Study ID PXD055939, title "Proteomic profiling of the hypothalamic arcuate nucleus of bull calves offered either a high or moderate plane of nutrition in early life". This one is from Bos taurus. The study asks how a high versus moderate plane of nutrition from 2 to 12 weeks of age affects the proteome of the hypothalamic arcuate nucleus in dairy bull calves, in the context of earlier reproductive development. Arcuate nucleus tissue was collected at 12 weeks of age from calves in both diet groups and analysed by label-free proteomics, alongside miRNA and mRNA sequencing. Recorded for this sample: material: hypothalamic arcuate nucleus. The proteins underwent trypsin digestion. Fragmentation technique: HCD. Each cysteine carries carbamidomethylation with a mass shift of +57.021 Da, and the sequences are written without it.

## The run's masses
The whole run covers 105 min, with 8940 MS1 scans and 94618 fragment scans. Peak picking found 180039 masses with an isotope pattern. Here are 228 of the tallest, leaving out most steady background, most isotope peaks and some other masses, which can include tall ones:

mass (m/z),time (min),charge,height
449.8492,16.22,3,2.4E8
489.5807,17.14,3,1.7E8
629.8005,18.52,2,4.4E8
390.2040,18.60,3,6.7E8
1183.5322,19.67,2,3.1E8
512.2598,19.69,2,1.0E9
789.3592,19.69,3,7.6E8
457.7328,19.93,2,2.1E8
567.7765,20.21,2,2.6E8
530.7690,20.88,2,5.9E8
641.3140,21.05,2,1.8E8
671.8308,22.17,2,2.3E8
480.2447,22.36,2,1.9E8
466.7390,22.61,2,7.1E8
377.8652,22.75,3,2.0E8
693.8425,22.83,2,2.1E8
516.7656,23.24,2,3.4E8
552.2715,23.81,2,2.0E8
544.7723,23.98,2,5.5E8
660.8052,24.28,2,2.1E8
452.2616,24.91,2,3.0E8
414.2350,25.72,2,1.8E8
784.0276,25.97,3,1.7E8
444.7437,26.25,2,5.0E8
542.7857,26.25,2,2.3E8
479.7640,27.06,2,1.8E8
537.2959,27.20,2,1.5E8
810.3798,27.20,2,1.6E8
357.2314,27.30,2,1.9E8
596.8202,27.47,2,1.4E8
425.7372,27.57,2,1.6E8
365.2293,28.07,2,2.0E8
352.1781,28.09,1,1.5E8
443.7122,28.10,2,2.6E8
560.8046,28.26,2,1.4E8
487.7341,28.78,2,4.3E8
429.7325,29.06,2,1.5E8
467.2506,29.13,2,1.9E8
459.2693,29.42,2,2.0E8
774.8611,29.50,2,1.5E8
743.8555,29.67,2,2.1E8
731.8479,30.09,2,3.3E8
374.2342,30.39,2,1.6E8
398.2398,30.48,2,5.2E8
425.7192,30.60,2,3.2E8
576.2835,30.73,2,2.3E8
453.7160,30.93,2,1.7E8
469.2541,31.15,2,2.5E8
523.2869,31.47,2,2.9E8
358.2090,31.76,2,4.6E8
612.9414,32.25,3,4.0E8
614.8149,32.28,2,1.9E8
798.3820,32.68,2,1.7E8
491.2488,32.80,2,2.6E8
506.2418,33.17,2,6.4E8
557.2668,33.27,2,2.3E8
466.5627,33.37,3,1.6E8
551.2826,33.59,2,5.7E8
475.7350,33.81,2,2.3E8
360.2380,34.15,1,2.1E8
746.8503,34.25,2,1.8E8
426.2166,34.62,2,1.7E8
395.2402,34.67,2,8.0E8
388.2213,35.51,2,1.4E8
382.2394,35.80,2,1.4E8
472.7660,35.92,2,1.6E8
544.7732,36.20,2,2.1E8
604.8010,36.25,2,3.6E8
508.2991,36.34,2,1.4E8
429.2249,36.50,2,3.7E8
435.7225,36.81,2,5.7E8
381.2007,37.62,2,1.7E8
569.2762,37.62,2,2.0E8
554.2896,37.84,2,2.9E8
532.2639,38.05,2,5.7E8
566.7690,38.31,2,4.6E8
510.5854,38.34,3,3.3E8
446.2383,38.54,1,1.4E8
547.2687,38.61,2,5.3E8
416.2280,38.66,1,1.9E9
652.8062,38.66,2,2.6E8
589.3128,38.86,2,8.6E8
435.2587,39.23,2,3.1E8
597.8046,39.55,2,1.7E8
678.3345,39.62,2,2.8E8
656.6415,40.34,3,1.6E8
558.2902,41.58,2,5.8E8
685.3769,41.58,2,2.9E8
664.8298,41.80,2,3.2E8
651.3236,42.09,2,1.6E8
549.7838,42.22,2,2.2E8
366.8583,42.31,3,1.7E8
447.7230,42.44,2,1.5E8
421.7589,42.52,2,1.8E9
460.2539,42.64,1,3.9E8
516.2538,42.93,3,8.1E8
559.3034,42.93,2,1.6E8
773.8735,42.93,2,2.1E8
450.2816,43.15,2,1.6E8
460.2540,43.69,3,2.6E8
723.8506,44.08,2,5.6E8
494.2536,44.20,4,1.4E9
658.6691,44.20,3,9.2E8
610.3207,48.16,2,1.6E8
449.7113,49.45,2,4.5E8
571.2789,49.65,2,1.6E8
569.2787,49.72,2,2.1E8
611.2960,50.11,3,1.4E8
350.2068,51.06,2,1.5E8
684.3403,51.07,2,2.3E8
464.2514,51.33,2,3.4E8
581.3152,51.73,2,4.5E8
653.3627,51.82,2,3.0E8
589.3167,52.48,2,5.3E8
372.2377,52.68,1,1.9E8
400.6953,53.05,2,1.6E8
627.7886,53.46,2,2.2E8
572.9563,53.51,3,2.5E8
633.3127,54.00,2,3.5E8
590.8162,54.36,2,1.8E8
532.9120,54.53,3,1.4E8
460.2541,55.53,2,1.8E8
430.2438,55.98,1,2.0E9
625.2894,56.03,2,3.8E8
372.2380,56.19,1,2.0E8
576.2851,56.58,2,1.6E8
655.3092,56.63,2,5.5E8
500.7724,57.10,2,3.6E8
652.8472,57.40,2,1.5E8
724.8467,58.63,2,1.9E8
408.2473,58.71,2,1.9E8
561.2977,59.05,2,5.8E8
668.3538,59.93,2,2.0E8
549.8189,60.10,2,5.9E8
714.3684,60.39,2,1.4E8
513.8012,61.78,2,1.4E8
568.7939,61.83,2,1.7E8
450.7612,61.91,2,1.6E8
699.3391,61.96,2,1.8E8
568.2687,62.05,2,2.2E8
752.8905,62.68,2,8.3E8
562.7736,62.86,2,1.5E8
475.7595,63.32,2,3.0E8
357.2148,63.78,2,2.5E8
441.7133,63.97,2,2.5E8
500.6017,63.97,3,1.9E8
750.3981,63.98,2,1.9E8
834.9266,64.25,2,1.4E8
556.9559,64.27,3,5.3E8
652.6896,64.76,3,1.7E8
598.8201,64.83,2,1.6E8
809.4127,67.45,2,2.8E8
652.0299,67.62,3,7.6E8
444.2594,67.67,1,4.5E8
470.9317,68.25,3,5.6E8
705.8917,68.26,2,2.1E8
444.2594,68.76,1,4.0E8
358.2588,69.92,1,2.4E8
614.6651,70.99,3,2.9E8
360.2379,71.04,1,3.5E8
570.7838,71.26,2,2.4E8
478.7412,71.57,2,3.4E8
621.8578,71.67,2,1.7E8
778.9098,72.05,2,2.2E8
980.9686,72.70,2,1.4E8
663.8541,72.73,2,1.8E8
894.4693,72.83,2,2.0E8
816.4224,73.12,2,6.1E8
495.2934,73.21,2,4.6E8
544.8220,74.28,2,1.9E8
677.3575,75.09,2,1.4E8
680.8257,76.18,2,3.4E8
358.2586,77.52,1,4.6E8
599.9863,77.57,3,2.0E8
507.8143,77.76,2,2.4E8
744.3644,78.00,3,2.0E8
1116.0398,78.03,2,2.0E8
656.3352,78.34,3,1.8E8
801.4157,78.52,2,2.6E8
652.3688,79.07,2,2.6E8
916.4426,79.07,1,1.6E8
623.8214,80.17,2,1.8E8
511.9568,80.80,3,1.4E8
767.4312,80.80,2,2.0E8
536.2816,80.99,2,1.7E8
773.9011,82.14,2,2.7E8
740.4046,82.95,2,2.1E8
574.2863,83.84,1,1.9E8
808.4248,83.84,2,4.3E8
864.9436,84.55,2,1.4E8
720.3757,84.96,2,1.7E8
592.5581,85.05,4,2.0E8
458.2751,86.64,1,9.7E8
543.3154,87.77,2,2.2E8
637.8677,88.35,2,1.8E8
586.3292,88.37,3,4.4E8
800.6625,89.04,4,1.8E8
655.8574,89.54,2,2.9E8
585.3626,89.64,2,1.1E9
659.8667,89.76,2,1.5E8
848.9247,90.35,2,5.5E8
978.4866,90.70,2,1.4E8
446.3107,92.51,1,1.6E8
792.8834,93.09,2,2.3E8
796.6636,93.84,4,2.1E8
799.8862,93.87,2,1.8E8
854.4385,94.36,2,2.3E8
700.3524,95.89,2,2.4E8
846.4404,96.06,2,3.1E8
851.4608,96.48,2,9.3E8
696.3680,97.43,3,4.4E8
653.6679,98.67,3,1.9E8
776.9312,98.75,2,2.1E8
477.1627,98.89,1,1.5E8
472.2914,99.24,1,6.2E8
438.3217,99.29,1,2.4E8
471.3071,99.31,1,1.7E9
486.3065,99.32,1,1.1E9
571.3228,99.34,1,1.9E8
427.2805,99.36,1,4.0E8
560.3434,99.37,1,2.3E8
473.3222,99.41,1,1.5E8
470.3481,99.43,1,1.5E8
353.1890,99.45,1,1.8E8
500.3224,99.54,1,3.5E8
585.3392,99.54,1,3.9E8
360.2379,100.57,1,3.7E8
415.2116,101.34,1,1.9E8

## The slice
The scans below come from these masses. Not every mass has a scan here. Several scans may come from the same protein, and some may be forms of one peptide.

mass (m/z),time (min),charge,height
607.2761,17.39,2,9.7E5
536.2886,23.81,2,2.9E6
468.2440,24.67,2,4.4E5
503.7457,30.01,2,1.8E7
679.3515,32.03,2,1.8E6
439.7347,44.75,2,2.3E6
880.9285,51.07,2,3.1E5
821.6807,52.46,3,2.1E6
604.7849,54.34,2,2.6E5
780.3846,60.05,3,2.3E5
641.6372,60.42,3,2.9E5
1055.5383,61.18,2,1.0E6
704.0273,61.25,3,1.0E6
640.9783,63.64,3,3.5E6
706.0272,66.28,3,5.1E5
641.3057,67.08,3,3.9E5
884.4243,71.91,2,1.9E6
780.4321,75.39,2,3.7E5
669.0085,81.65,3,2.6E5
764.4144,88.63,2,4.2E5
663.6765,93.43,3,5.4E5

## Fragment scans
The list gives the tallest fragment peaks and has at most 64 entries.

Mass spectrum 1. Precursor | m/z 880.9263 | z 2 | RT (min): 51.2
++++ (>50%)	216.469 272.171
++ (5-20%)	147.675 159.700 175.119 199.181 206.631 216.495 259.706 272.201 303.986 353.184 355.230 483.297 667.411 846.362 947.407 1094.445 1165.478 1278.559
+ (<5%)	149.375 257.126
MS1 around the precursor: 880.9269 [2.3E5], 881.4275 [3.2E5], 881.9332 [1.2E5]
Annotation: {"y1": 175.119, "a2": 199.181, "int QQ": 257.126, "y2": 272.171, "b3": 355.230, "b4": 483.297, "b6": 667.411, "y8": 846.362, "y9": 947.407, "y10": 1094.445, "y11": 1165.478, "y12": 1278.559}
Shortlist:
1) LLQQLAM(+15.99)TGSEEGDPR 99%

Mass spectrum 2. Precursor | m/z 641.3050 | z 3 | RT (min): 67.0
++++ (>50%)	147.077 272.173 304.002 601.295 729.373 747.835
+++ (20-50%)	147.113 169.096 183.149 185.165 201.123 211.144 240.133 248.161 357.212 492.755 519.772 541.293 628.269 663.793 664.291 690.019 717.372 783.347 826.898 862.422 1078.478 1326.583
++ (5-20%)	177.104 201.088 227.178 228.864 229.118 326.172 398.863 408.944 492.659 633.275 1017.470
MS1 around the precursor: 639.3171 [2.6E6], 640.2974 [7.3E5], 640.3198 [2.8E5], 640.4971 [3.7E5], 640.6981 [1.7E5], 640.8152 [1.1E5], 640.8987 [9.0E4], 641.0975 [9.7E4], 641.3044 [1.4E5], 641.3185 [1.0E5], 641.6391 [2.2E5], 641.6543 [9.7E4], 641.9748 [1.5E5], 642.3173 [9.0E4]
Annotation: {"y1": 147.077, "int APA": 240.133, "a2": 272.173, "b5++": 326.172, "y3": 357.212, "b10++": 628.269, "b11++": 663.793, "b13++": 747.835, "b14++": 783.347, "b11": 1326.583}
Shortlist:
1) WLN(+0.98)VHYHCSGAPAAPLQ 65%
2) anything else 35%

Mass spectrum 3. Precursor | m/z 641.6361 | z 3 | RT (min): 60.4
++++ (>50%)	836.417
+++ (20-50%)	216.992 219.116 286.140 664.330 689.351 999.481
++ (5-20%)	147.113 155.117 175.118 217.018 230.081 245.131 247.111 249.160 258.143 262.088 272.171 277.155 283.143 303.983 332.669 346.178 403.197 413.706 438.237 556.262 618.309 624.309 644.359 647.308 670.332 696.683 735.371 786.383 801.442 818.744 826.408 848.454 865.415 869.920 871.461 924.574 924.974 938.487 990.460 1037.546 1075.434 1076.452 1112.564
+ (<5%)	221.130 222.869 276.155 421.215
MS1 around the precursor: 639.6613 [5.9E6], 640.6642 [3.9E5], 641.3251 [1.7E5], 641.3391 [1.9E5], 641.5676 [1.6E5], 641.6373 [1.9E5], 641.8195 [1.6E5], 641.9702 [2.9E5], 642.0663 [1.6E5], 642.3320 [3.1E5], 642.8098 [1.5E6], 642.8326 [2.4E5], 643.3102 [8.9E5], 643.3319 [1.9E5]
Annotation: {"y1": 147.113, "y2-NH3": 258.143, "y5++": 332.669, "y3-NH3": 421.215, "y3": 438.237, "y5-NH3": 647.308, "y5": 664.330, "b6": 670.332, "y6": 735.371, "y7": 848.454}
Shortlist:
1) GHNTFLM(+15.99)EEIAPEYQK 90%

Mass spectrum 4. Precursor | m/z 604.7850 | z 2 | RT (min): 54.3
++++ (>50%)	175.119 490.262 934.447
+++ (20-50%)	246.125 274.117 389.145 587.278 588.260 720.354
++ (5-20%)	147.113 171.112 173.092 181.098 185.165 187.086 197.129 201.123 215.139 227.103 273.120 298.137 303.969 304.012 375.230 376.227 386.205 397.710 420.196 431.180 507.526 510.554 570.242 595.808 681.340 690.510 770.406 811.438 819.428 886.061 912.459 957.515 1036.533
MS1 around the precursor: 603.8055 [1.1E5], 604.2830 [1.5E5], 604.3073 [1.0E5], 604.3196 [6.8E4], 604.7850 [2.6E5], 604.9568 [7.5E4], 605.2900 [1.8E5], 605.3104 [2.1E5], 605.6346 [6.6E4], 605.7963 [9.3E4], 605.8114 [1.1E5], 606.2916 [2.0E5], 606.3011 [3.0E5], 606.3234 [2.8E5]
Annotation: {"y1": 175.119, "a2": 246.125, "b2": 274.117, "y3": 375.230, "b3": 389.145, "int DVSE": 431.180, "y6": 720.354, "y7": 819.428, "y8": 934.447}
Shortlist:
1) SWDVSEESLR picked at isotope +1 99%

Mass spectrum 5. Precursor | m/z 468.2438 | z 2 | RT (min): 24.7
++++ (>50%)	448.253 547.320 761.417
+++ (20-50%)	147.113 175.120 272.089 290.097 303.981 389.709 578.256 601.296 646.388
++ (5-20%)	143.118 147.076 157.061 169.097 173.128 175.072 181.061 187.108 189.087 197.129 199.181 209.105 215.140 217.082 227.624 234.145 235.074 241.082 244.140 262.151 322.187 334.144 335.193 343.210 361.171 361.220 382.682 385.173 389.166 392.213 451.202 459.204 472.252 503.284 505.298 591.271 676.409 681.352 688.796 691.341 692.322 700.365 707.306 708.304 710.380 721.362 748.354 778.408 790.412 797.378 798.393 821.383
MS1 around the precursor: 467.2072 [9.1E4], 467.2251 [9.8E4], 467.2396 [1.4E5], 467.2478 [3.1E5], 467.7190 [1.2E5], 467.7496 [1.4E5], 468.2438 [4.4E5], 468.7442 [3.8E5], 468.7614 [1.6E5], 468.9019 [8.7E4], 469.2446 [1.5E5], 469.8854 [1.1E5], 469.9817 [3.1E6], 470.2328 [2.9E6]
Annotation: {"a2": 147.076, "b2-H2O": 157.061, "int VS-H2O": 169.097, "b2": 175.072, "y1": 175.120, "int VS": 187.108, "b3-H2O": 272.089, "b3": 290.097, "y3-H2O": 343.210, "a4": 361.171, "y3": 361.220, "b4": 389.166, "y4": 448.253, "y5": 547.320, "y6": 646.388, "y7": 761.417}
Shortlist:
1) SSDVVSSVR 99%

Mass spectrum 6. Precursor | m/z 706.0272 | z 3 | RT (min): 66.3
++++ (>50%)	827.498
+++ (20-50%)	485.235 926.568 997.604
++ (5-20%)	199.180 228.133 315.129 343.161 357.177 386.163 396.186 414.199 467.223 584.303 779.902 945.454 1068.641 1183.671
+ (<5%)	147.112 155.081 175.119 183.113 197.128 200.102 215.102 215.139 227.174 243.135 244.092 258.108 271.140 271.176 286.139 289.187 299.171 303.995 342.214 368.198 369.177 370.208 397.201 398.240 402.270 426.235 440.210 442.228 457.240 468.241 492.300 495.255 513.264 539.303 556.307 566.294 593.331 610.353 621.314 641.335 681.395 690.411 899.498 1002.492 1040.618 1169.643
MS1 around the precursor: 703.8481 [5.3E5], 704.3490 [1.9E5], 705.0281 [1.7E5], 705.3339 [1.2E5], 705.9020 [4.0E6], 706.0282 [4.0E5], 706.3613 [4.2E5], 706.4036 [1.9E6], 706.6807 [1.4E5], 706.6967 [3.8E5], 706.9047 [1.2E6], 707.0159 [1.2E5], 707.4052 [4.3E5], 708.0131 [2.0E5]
Annotation: {"y1": 175.119, "a2": 199.180, "b2": 227.174, "y14++": 779.902, "y8": 899.498, "y17++": 945.454}
Shortlist:
1) LLSEDPANYVDAPTEGIRR 60%
2) anything else 40%
Looks chimeric with: GAVDAAVPTNIIAAK [z=2] - y1 147.112, b3 228.133, y3 289.187, b4 343.161, y4 402.270, b5 414.199, b6 485.235, b7 584.303, y8 827.498, y9 926.568, y10 997.604, y11 1068.641, y12 1183.671

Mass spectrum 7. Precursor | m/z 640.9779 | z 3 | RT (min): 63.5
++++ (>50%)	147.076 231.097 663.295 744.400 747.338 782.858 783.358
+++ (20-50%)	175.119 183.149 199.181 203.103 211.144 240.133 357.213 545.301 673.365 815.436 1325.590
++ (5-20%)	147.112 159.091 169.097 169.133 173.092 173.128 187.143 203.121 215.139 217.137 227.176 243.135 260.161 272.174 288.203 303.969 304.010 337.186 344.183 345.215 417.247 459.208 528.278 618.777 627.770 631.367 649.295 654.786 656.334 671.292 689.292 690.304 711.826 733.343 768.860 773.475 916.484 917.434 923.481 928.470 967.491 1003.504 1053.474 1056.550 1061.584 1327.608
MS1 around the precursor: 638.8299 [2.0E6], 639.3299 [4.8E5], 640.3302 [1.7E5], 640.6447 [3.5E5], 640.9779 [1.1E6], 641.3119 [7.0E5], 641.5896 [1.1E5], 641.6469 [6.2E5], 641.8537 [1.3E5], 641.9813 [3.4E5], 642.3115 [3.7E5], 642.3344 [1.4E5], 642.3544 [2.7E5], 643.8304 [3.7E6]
Annotation: {"y1": 147.076, "imm W": 159.091, "int APA": 240.133, "y2-NH3": 243.135, "y2": 260.161, "a2": 272.174, "int PAAP": 337.186, "y3": 357.213, "b10-H2O++": 618.777, "b10++": 627.770, "b11-NH3++": 654.786, "b11++": 663.295, "b12++": 711.826, "b13++": 747.338, "b14++": 782.858, "b14++ isotope": 783.358, "b11": 1325.590}
Shortlist:
1) WLNVHYHCSGAPAAPLQ 90%

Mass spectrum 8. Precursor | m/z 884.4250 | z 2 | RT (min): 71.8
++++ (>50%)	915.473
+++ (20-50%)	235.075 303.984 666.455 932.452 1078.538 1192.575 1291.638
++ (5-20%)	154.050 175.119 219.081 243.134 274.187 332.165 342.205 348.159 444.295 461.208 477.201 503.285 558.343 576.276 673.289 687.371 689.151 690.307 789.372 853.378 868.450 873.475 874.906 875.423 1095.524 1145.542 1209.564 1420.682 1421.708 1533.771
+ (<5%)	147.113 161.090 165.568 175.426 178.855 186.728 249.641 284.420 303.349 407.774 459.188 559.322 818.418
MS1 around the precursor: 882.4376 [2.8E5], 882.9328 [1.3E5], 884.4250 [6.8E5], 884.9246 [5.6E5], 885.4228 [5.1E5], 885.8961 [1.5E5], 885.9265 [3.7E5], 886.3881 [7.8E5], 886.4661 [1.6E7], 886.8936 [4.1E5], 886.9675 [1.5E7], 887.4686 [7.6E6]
Annotation: {"y1": 175.119, "b2": 235.075, "int LE": 243.134, "y2": 274.187, "int LEV": 342.205, "b3": 348.159, "y4": 444.295, "b4-H2O": 459.188, "b4": 477.201, "y5": 558.343, "b5": 576.276, "b6-NH3": 673.289, "y6": 687.371, "b6": 690.307, "b7-CH4SO": 789.372, "y7": 818.418, "b7": 853.378, "prec-H2O++": 875.423, "y8": 915.473, "y9": 1078.538, "y10": 1192.575, "y11": 1291.638, "y12": 1420.682, "y13": 1533.771}
Shortlist:
1) SM(+15.99)LEVNYPMENGIVR 99%

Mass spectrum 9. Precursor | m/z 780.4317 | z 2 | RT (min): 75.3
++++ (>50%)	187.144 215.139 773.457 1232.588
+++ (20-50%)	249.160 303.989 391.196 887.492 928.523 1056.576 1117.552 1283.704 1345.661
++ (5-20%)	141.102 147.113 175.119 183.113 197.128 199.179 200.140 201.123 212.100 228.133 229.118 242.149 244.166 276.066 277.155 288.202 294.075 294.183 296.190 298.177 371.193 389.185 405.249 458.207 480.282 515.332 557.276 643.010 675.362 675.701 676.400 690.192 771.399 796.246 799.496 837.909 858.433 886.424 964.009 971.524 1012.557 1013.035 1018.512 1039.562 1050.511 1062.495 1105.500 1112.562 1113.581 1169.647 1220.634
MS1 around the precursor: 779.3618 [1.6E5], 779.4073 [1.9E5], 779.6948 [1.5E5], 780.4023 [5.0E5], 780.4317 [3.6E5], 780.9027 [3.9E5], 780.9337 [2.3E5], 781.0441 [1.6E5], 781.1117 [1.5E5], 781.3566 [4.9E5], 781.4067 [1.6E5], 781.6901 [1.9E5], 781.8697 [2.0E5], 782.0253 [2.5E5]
Annotation: {"y1": 175.119, "a2": 249.160, "b2": 277.155, "y2": 288.202, "b3": 391.196, "y4": 515.332, "y8": 928.523, "y9-NH3": 1039.562, "y9": 1056.576, "y10": 1169.647, "y11": 1283.704}
Shortlist:
1) YLNLQENGIQVIR 99%

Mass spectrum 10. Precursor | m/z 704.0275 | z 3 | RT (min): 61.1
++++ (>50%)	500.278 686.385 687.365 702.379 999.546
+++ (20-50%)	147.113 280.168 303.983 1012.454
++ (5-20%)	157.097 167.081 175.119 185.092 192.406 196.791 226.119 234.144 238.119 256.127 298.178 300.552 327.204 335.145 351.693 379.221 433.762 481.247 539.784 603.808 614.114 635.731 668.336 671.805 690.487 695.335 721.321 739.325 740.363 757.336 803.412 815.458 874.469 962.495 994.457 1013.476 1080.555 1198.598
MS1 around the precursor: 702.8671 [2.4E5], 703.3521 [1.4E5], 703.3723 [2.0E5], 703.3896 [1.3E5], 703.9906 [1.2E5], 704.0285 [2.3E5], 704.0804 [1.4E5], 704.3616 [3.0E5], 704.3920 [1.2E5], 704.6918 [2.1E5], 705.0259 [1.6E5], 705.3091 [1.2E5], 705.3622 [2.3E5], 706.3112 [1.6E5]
Annotation: {"y1": 147.113, "int GV": 157.097, "int PS-H2O": 167.081, "int PS": 185.092, "int PQ": 226.119, "y2": 234.144, "int PSA-H2O": 238.119, "int PSA": 256.127, "int PSL-H2O": 280.168, "int PSL": 298.178, "y8++": 351.693, "y11++": 500.278, "y8": 702.379, "b7-H2O": 739.325, "b7": 757.336, "y9": 815.458, "b10-H2O": 994.457, "y11": 999.546, "b10": 1012.454}
Shortlist:
1) EEPQSSVPSAVPSLPAGSGVSK 90%

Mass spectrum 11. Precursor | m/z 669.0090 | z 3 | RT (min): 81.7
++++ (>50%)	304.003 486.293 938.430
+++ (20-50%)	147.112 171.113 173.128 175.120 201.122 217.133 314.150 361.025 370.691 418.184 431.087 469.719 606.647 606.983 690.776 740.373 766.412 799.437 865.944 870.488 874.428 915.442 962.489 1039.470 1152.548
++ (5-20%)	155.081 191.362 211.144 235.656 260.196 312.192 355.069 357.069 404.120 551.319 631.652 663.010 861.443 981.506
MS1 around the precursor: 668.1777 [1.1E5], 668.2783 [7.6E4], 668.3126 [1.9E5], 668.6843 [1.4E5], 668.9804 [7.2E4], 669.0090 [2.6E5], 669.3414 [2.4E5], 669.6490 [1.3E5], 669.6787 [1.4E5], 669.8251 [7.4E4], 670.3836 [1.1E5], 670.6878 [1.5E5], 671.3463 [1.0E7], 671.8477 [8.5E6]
Annotation: {"y1": 147.112, "b2": 211.144, "b3": 312.192, "b7++": 370.691, "y8++": 469.719, "prec-H2O+++": 663.010, "b7": 740.373, "y8-CH4SO": 874.428, "y8": 938.430, "y9": 1039.470, "y10": 1152.548}
Shortlist:
1) LPTFGSHILTPAEM(+15.99)EAFK 90%

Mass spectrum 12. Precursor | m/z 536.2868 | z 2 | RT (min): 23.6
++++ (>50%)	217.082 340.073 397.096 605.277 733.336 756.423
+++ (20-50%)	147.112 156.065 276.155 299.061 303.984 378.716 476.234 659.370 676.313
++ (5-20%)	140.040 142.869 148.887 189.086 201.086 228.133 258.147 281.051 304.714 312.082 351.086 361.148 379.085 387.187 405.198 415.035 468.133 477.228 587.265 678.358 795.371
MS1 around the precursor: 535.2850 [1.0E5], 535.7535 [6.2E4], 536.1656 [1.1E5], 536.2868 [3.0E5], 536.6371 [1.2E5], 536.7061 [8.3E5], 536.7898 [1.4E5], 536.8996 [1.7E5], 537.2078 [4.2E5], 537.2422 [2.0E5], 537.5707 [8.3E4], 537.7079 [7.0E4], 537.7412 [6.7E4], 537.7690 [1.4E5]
Annotation: {"y1": 147.112, "a2": 189.086, "b2": 217.082, "y7++": 378.716, "y6": 659.370, "y7": 756.423}
Shortlist:
1) SEVPPSTQVK 90%

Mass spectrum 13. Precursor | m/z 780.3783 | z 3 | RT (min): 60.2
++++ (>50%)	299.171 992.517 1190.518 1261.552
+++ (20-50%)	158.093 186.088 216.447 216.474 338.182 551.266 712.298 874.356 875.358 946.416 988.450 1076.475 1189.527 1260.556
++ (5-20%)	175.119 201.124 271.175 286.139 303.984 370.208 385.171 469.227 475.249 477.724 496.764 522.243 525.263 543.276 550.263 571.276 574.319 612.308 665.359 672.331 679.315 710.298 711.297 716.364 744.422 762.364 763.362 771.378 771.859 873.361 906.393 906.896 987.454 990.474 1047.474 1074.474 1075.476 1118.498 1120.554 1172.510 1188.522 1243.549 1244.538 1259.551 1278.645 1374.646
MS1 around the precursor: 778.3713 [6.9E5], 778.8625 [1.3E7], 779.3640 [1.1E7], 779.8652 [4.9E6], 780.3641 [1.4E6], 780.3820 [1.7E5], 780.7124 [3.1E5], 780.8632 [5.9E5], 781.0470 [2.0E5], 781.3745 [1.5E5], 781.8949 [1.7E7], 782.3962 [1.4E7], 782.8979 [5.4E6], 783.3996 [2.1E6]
Annotation: {"y2-NH3": 201.124, "b4-NH3": 385.171, "y4": 475.249, "y9++": 496.764, "y5": 574.319, "y7": 744.422, "b10": 990.474, "y9": 992.517, "y11": 1120.554, "b14-NH3": 1259.551, "y13": 1278.645}
Shortlist:
1) QTTAPATMSTAASGATM(+15.99)GLVEQAK 90%
Looks chimeric with: NALANSLYCPDYR [z=2] - y1 175.119, b2 186.088, b3 299.171, y2 338.182, b4 370.208, y4 550.263, y5 710.298, y6 873.361

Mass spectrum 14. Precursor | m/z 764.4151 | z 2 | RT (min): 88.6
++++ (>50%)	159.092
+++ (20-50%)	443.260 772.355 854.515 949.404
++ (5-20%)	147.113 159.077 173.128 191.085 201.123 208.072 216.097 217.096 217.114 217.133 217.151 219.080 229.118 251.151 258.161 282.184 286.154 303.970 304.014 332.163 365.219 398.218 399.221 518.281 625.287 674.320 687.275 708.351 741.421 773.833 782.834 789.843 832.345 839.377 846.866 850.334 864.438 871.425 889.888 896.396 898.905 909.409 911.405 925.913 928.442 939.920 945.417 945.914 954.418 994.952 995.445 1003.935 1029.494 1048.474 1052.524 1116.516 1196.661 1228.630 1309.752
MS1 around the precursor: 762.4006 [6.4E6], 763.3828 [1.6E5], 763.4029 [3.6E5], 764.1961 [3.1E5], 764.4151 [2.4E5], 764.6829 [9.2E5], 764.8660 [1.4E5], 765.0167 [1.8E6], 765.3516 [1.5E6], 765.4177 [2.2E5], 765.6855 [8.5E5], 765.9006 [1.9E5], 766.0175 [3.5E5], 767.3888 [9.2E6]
Annotation: {"y1": 147.113, "a2": 191.085, "y2-NH3": 201.123, "b2": 219.080, "b3": 332.163, "y4": 443.260, "b6": 674.320, "y7": 741.421, "y8": 854.515, "y11": 1196.661, "y12": 1309.752}
Shortlist:
1) M(+15.99)ALDNLLANLPQAK 75%
2) anything else 25%

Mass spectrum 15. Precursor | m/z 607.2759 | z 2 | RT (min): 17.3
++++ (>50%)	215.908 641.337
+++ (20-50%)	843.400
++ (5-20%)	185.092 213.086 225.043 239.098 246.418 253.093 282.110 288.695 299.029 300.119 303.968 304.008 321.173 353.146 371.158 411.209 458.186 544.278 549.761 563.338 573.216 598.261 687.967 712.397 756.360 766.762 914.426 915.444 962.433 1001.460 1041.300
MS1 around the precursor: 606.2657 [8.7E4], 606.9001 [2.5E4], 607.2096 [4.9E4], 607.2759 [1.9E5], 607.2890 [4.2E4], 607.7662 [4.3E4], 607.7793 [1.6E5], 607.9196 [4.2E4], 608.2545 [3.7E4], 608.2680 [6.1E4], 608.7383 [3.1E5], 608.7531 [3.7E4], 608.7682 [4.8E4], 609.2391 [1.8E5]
Annotation: {"a2": 185.092, "b2": 213.086, "b3-H2O": 282.110, "b3": 300.119, "y7++": 321.173, "b4-H2O": 353.146, "b4": 371.158, "b5": 458.186, "y6": 544.278, "y12++": 549.761, "b6": 573.216, "prec-H2O++": 598.261, "y7": 641.337, "y8": 756.360, "y9": 843.400, "y10": 914.426, "y11": 1001.460}
Shortlist:
1) DPSASDPGGSPAR 99%

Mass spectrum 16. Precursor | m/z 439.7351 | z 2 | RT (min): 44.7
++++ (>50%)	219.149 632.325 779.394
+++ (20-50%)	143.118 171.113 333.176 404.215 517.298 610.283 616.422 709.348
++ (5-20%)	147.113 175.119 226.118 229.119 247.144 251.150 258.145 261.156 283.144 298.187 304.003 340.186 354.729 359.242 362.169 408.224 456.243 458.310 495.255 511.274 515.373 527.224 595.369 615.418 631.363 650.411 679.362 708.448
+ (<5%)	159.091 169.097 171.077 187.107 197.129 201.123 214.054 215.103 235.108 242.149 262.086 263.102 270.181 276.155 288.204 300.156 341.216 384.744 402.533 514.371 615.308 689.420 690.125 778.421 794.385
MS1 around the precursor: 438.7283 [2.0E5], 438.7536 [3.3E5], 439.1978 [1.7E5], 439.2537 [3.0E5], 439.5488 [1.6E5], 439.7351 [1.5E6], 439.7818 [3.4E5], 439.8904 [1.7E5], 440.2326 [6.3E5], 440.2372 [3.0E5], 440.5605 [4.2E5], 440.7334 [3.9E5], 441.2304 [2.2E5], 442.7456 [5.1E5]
Annotation: {"y1": 147.113, "int DI-CO": 201.123, "a2": 219.149, "int DI": 229.119, "int FD-CO": 235.108, "int IAG": 242.149, "b2": 247.144, "y2-H2O": 258.145, "int FD": 263.102, "y2": 276.155, "int DIA": 300.156, "y3": 333.176, "b3": 362.169, "y4": 404.215, "y5": 517.298, "y6-NH3": 615.308, "y6": 632.325, "y7": 779.394}
Shortlist:
1) VFDIAGEK 99%

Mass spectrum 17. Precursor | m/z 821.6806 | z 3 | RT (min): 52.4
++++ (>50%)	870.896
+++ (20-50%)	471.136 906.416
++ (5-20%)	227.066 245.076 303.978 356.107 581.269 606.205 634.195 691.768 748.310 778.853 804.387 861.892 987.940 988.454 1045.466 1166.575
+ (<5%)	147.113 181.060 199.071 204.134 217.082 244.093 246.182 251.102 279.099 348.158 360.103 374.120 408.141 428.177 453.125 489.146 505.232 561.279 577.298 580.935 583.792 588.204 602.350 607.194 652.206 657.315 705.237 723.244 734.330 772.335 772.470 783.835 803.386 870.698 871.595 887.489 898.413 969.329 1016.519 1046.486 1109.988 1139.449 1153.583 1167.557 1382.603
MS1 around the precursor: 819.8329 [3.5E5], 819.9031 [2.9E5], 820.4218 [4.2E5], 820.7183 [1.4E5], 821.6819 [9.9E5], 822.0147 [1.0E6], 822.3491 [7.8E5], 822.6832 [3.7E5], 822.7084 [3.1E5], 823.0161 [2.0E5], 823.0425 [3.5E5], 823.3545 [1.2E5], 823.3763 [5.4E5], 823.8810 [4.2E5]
Annotation: {"y1": 147.113, "a2": 217.082, "b2-H2O": 227.066, "int NE": 244.093, "b2": 245.076, "y2": 246.182, "int DY-CO": 251.102, "int DY": 279.099, "b3-H2O": 356.107, "int DED": 360.103, "b3": 374.120, "int EDY": 408.141, "int PSGGE": 428.177, "b4-H2O": 471.136, "b4": 489.146, "y10++": 577.298, "y5": 602.350, "b5-H2O": 634.195, "b5": 652.206, "y11++": 657.315, "b6-H2O": 705.237, "b6": 723.244, "y7": 772.470, "y14++": 778.853, "y16-H2O++": 861.892, "y16++": 870.896, "y8": 887.489, "y17++": 906.416, "y18++": 987.940, "y9": 1016.519, "y19++": 1045.466, "y20++": 1109.988, "y10": 1153.583}
Shortlist:
1) EDEDYAPSGGECHEDAVNELVK 99%

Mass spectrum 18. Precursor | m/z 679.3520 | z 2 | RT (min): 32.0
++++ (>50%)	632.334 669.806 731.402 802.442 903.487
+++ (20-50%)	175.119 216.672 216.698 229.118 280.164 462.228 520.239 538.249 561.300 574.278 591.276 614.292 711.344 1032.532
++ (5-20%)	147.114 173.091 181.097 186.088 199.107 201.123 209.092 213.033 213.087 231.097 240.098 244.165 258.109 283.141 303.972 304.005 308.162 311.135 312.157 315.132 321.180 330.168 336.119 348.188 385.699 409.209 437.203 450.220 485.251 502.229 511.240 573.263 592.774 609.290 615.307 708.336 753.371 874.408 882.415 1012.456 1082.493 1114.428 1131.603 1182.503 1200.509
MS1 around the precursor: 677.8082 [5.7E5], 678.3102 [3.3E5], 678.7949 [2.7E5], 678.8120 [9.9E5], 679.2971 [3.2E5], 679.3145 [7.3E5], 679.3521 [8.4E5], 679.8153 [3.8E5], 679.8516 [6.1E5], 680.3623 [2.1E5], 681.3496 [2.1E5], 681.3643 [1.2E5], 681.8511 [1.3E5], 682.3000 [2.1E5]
Annotation: {"y1": 147.114, "a2": 199.107, "b2-H2O": 209.092, "b3-H2O": 308.162, "int VET-H2O": 312.157, "int VET": 330.168, "y3": 348.188, "b4-H2O": 437.203, "y4": 462.228, "b5-H2O": 538.249, "y5": 561.300, "b6-H2O": 609.290, "y6-NH3": 615.307, "y6": 632.334, "y7": 731.402, "y8": 802.442, "y9": 903.487, "y10": 1032.532, "y11": 1131.603}
Shortlist:
1) EPVETAVAVNNSK 99%

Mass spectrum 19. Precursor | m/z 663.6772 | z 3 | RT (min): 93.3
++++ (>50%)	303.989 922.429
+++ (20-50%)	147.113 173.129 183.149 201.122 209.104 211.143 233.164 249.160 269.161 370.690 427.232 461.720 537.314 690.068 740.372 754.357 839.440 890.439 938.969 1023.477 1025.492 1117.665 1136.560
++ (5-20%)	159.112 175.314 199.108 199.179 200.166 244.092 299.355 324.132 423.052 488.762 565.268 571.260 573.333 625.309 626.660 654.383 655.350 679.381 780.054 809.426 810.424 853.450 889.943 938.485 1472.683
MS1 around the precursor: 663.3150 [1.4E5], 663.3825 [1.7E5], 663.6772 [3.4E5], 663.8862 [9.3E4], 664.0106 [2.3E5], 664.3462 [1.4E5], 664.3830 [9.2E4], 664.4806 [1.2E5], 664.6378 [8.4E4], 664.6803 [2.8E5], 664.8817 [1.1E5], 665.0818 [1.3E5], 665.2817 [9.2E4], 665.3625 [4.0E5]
Relative to scan 11, this peptide measures about 16.00 Da lighter. Recurring here: that scan's b2, b7, b7++ and y1. Shifted by that mass, divided by the ion's charge: scan 11's y8 to 922.429, y8++ to 461.720, y9 to 1023.477, y10 to 1136.560.
Annotation: {"y1": 147.113, "a2": 183.149, "int PT": 199.108, "b2": 211.143, "b7++": 370.690, "b8++": 427.232, "y8++": 461.720, "y5": 625.309, "b7": 740.372, "y6": 754.357, "b8": 853.450, "y16++": 889.943, "y16++ isotope": 890.439, "y8": 922.429, "y17++": 938.485, "y9": 1023.477, "y10": 1136.560}
Shortlist:
1) LPTFGSHILTPAEMEAFK 99%

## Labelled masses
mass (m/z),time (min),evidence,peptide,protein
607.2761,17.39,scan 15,DPSASDPGGSPAR,SORBS3
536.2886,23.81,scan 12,SEVPPSTQVK,BCNT2
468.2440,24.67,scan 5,SSDVVSSVR,GAPVD1
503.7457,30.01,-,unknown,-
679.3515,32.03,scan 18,EPVETAVAVNNSK,a variant or close relative of CIAPIN1
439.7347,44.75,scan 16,VFDIAGEK,BCNT2
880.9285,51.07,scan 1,LLQQLAM(+15.99)TGSEEGDPR,GAPVD1
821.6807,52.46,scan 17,EDEDYAPSGGECHEDAVNELVK,BCNT2
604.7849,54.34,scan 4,SWDVSEESLR picked at isotope +1,SORBS3
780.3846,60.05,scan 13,QTTAPATMSTAASGATM(+15.99)GLVEQAK,CAMK2B
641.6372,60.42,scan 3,GHNTFLM(+15.99)EEIAPEYQK,TRIM5
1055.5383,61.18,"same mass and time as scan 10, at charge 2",EEPQSSVPSAVPSLPAGSGVSK,BCNT2
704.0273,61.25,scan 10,EEPQSSVPSAVPSLPAGSGVSK,BCNT2
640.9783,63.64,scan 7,WLNVHYHCSGAPAAPLQ,a variant or close relative of CAMK2B
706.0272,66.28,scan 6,LLSEDPANYVDAPTEGIRR (uncertain),"OPLAH, if the peptide is right"
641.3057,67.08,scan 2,WLN(+0.98)VHYHCSGAPAAPLQ (uncertain),"a variant or close relative of CAMK2B, if the peptide is right"
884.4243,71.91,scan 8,SM(+15.99)LEVNYPMENGIVR,ACTR2
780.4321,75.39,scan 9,YLNLQENGIQVIR,LRRC4B
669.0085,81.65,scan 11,LPTFGSHILTPAEM(+15.99)EAFK,GAPVD1
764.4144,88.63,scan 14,M(+15.99)ALDNLLANLPQAK (uncertain),"GAPVD1, if the peptide is right"
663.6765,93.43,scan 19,LPTFGSHILTPAEMEAFK,GAPVD1

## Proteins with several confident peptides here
- Scans 1, 5, 11 and 19: 3 peptides of GTPase-activating protein and VPS9 domain-containing protein 1 (GAPVD1, A5D794). These scans cover residues 347-362, 851-868 and 882-890 of its 1413 residues. Scan 14 may belong here too.
- Scans 4 and 15: 2 peptides of Vinexin (SORBS3, A0A3Q1M0U3). These scans cover residues 238-247 and 403-415 of its 866 residues.
- Scans 7 and 13: 2 peptides of Calcium/calmodulin-dependent protein kinase type II subunit beta (CAMK2B, Q3MHJ9) or of its close relatives. Scan 2 may belong here too.
- Scans 10, 12, 16 and 17: 4 peptides of Bucentaur-2 (BCNT2, A0AAF7AHM4). These scans cover residues 14-35, 125-134, 167-174 and 562-583 of its 680 residues.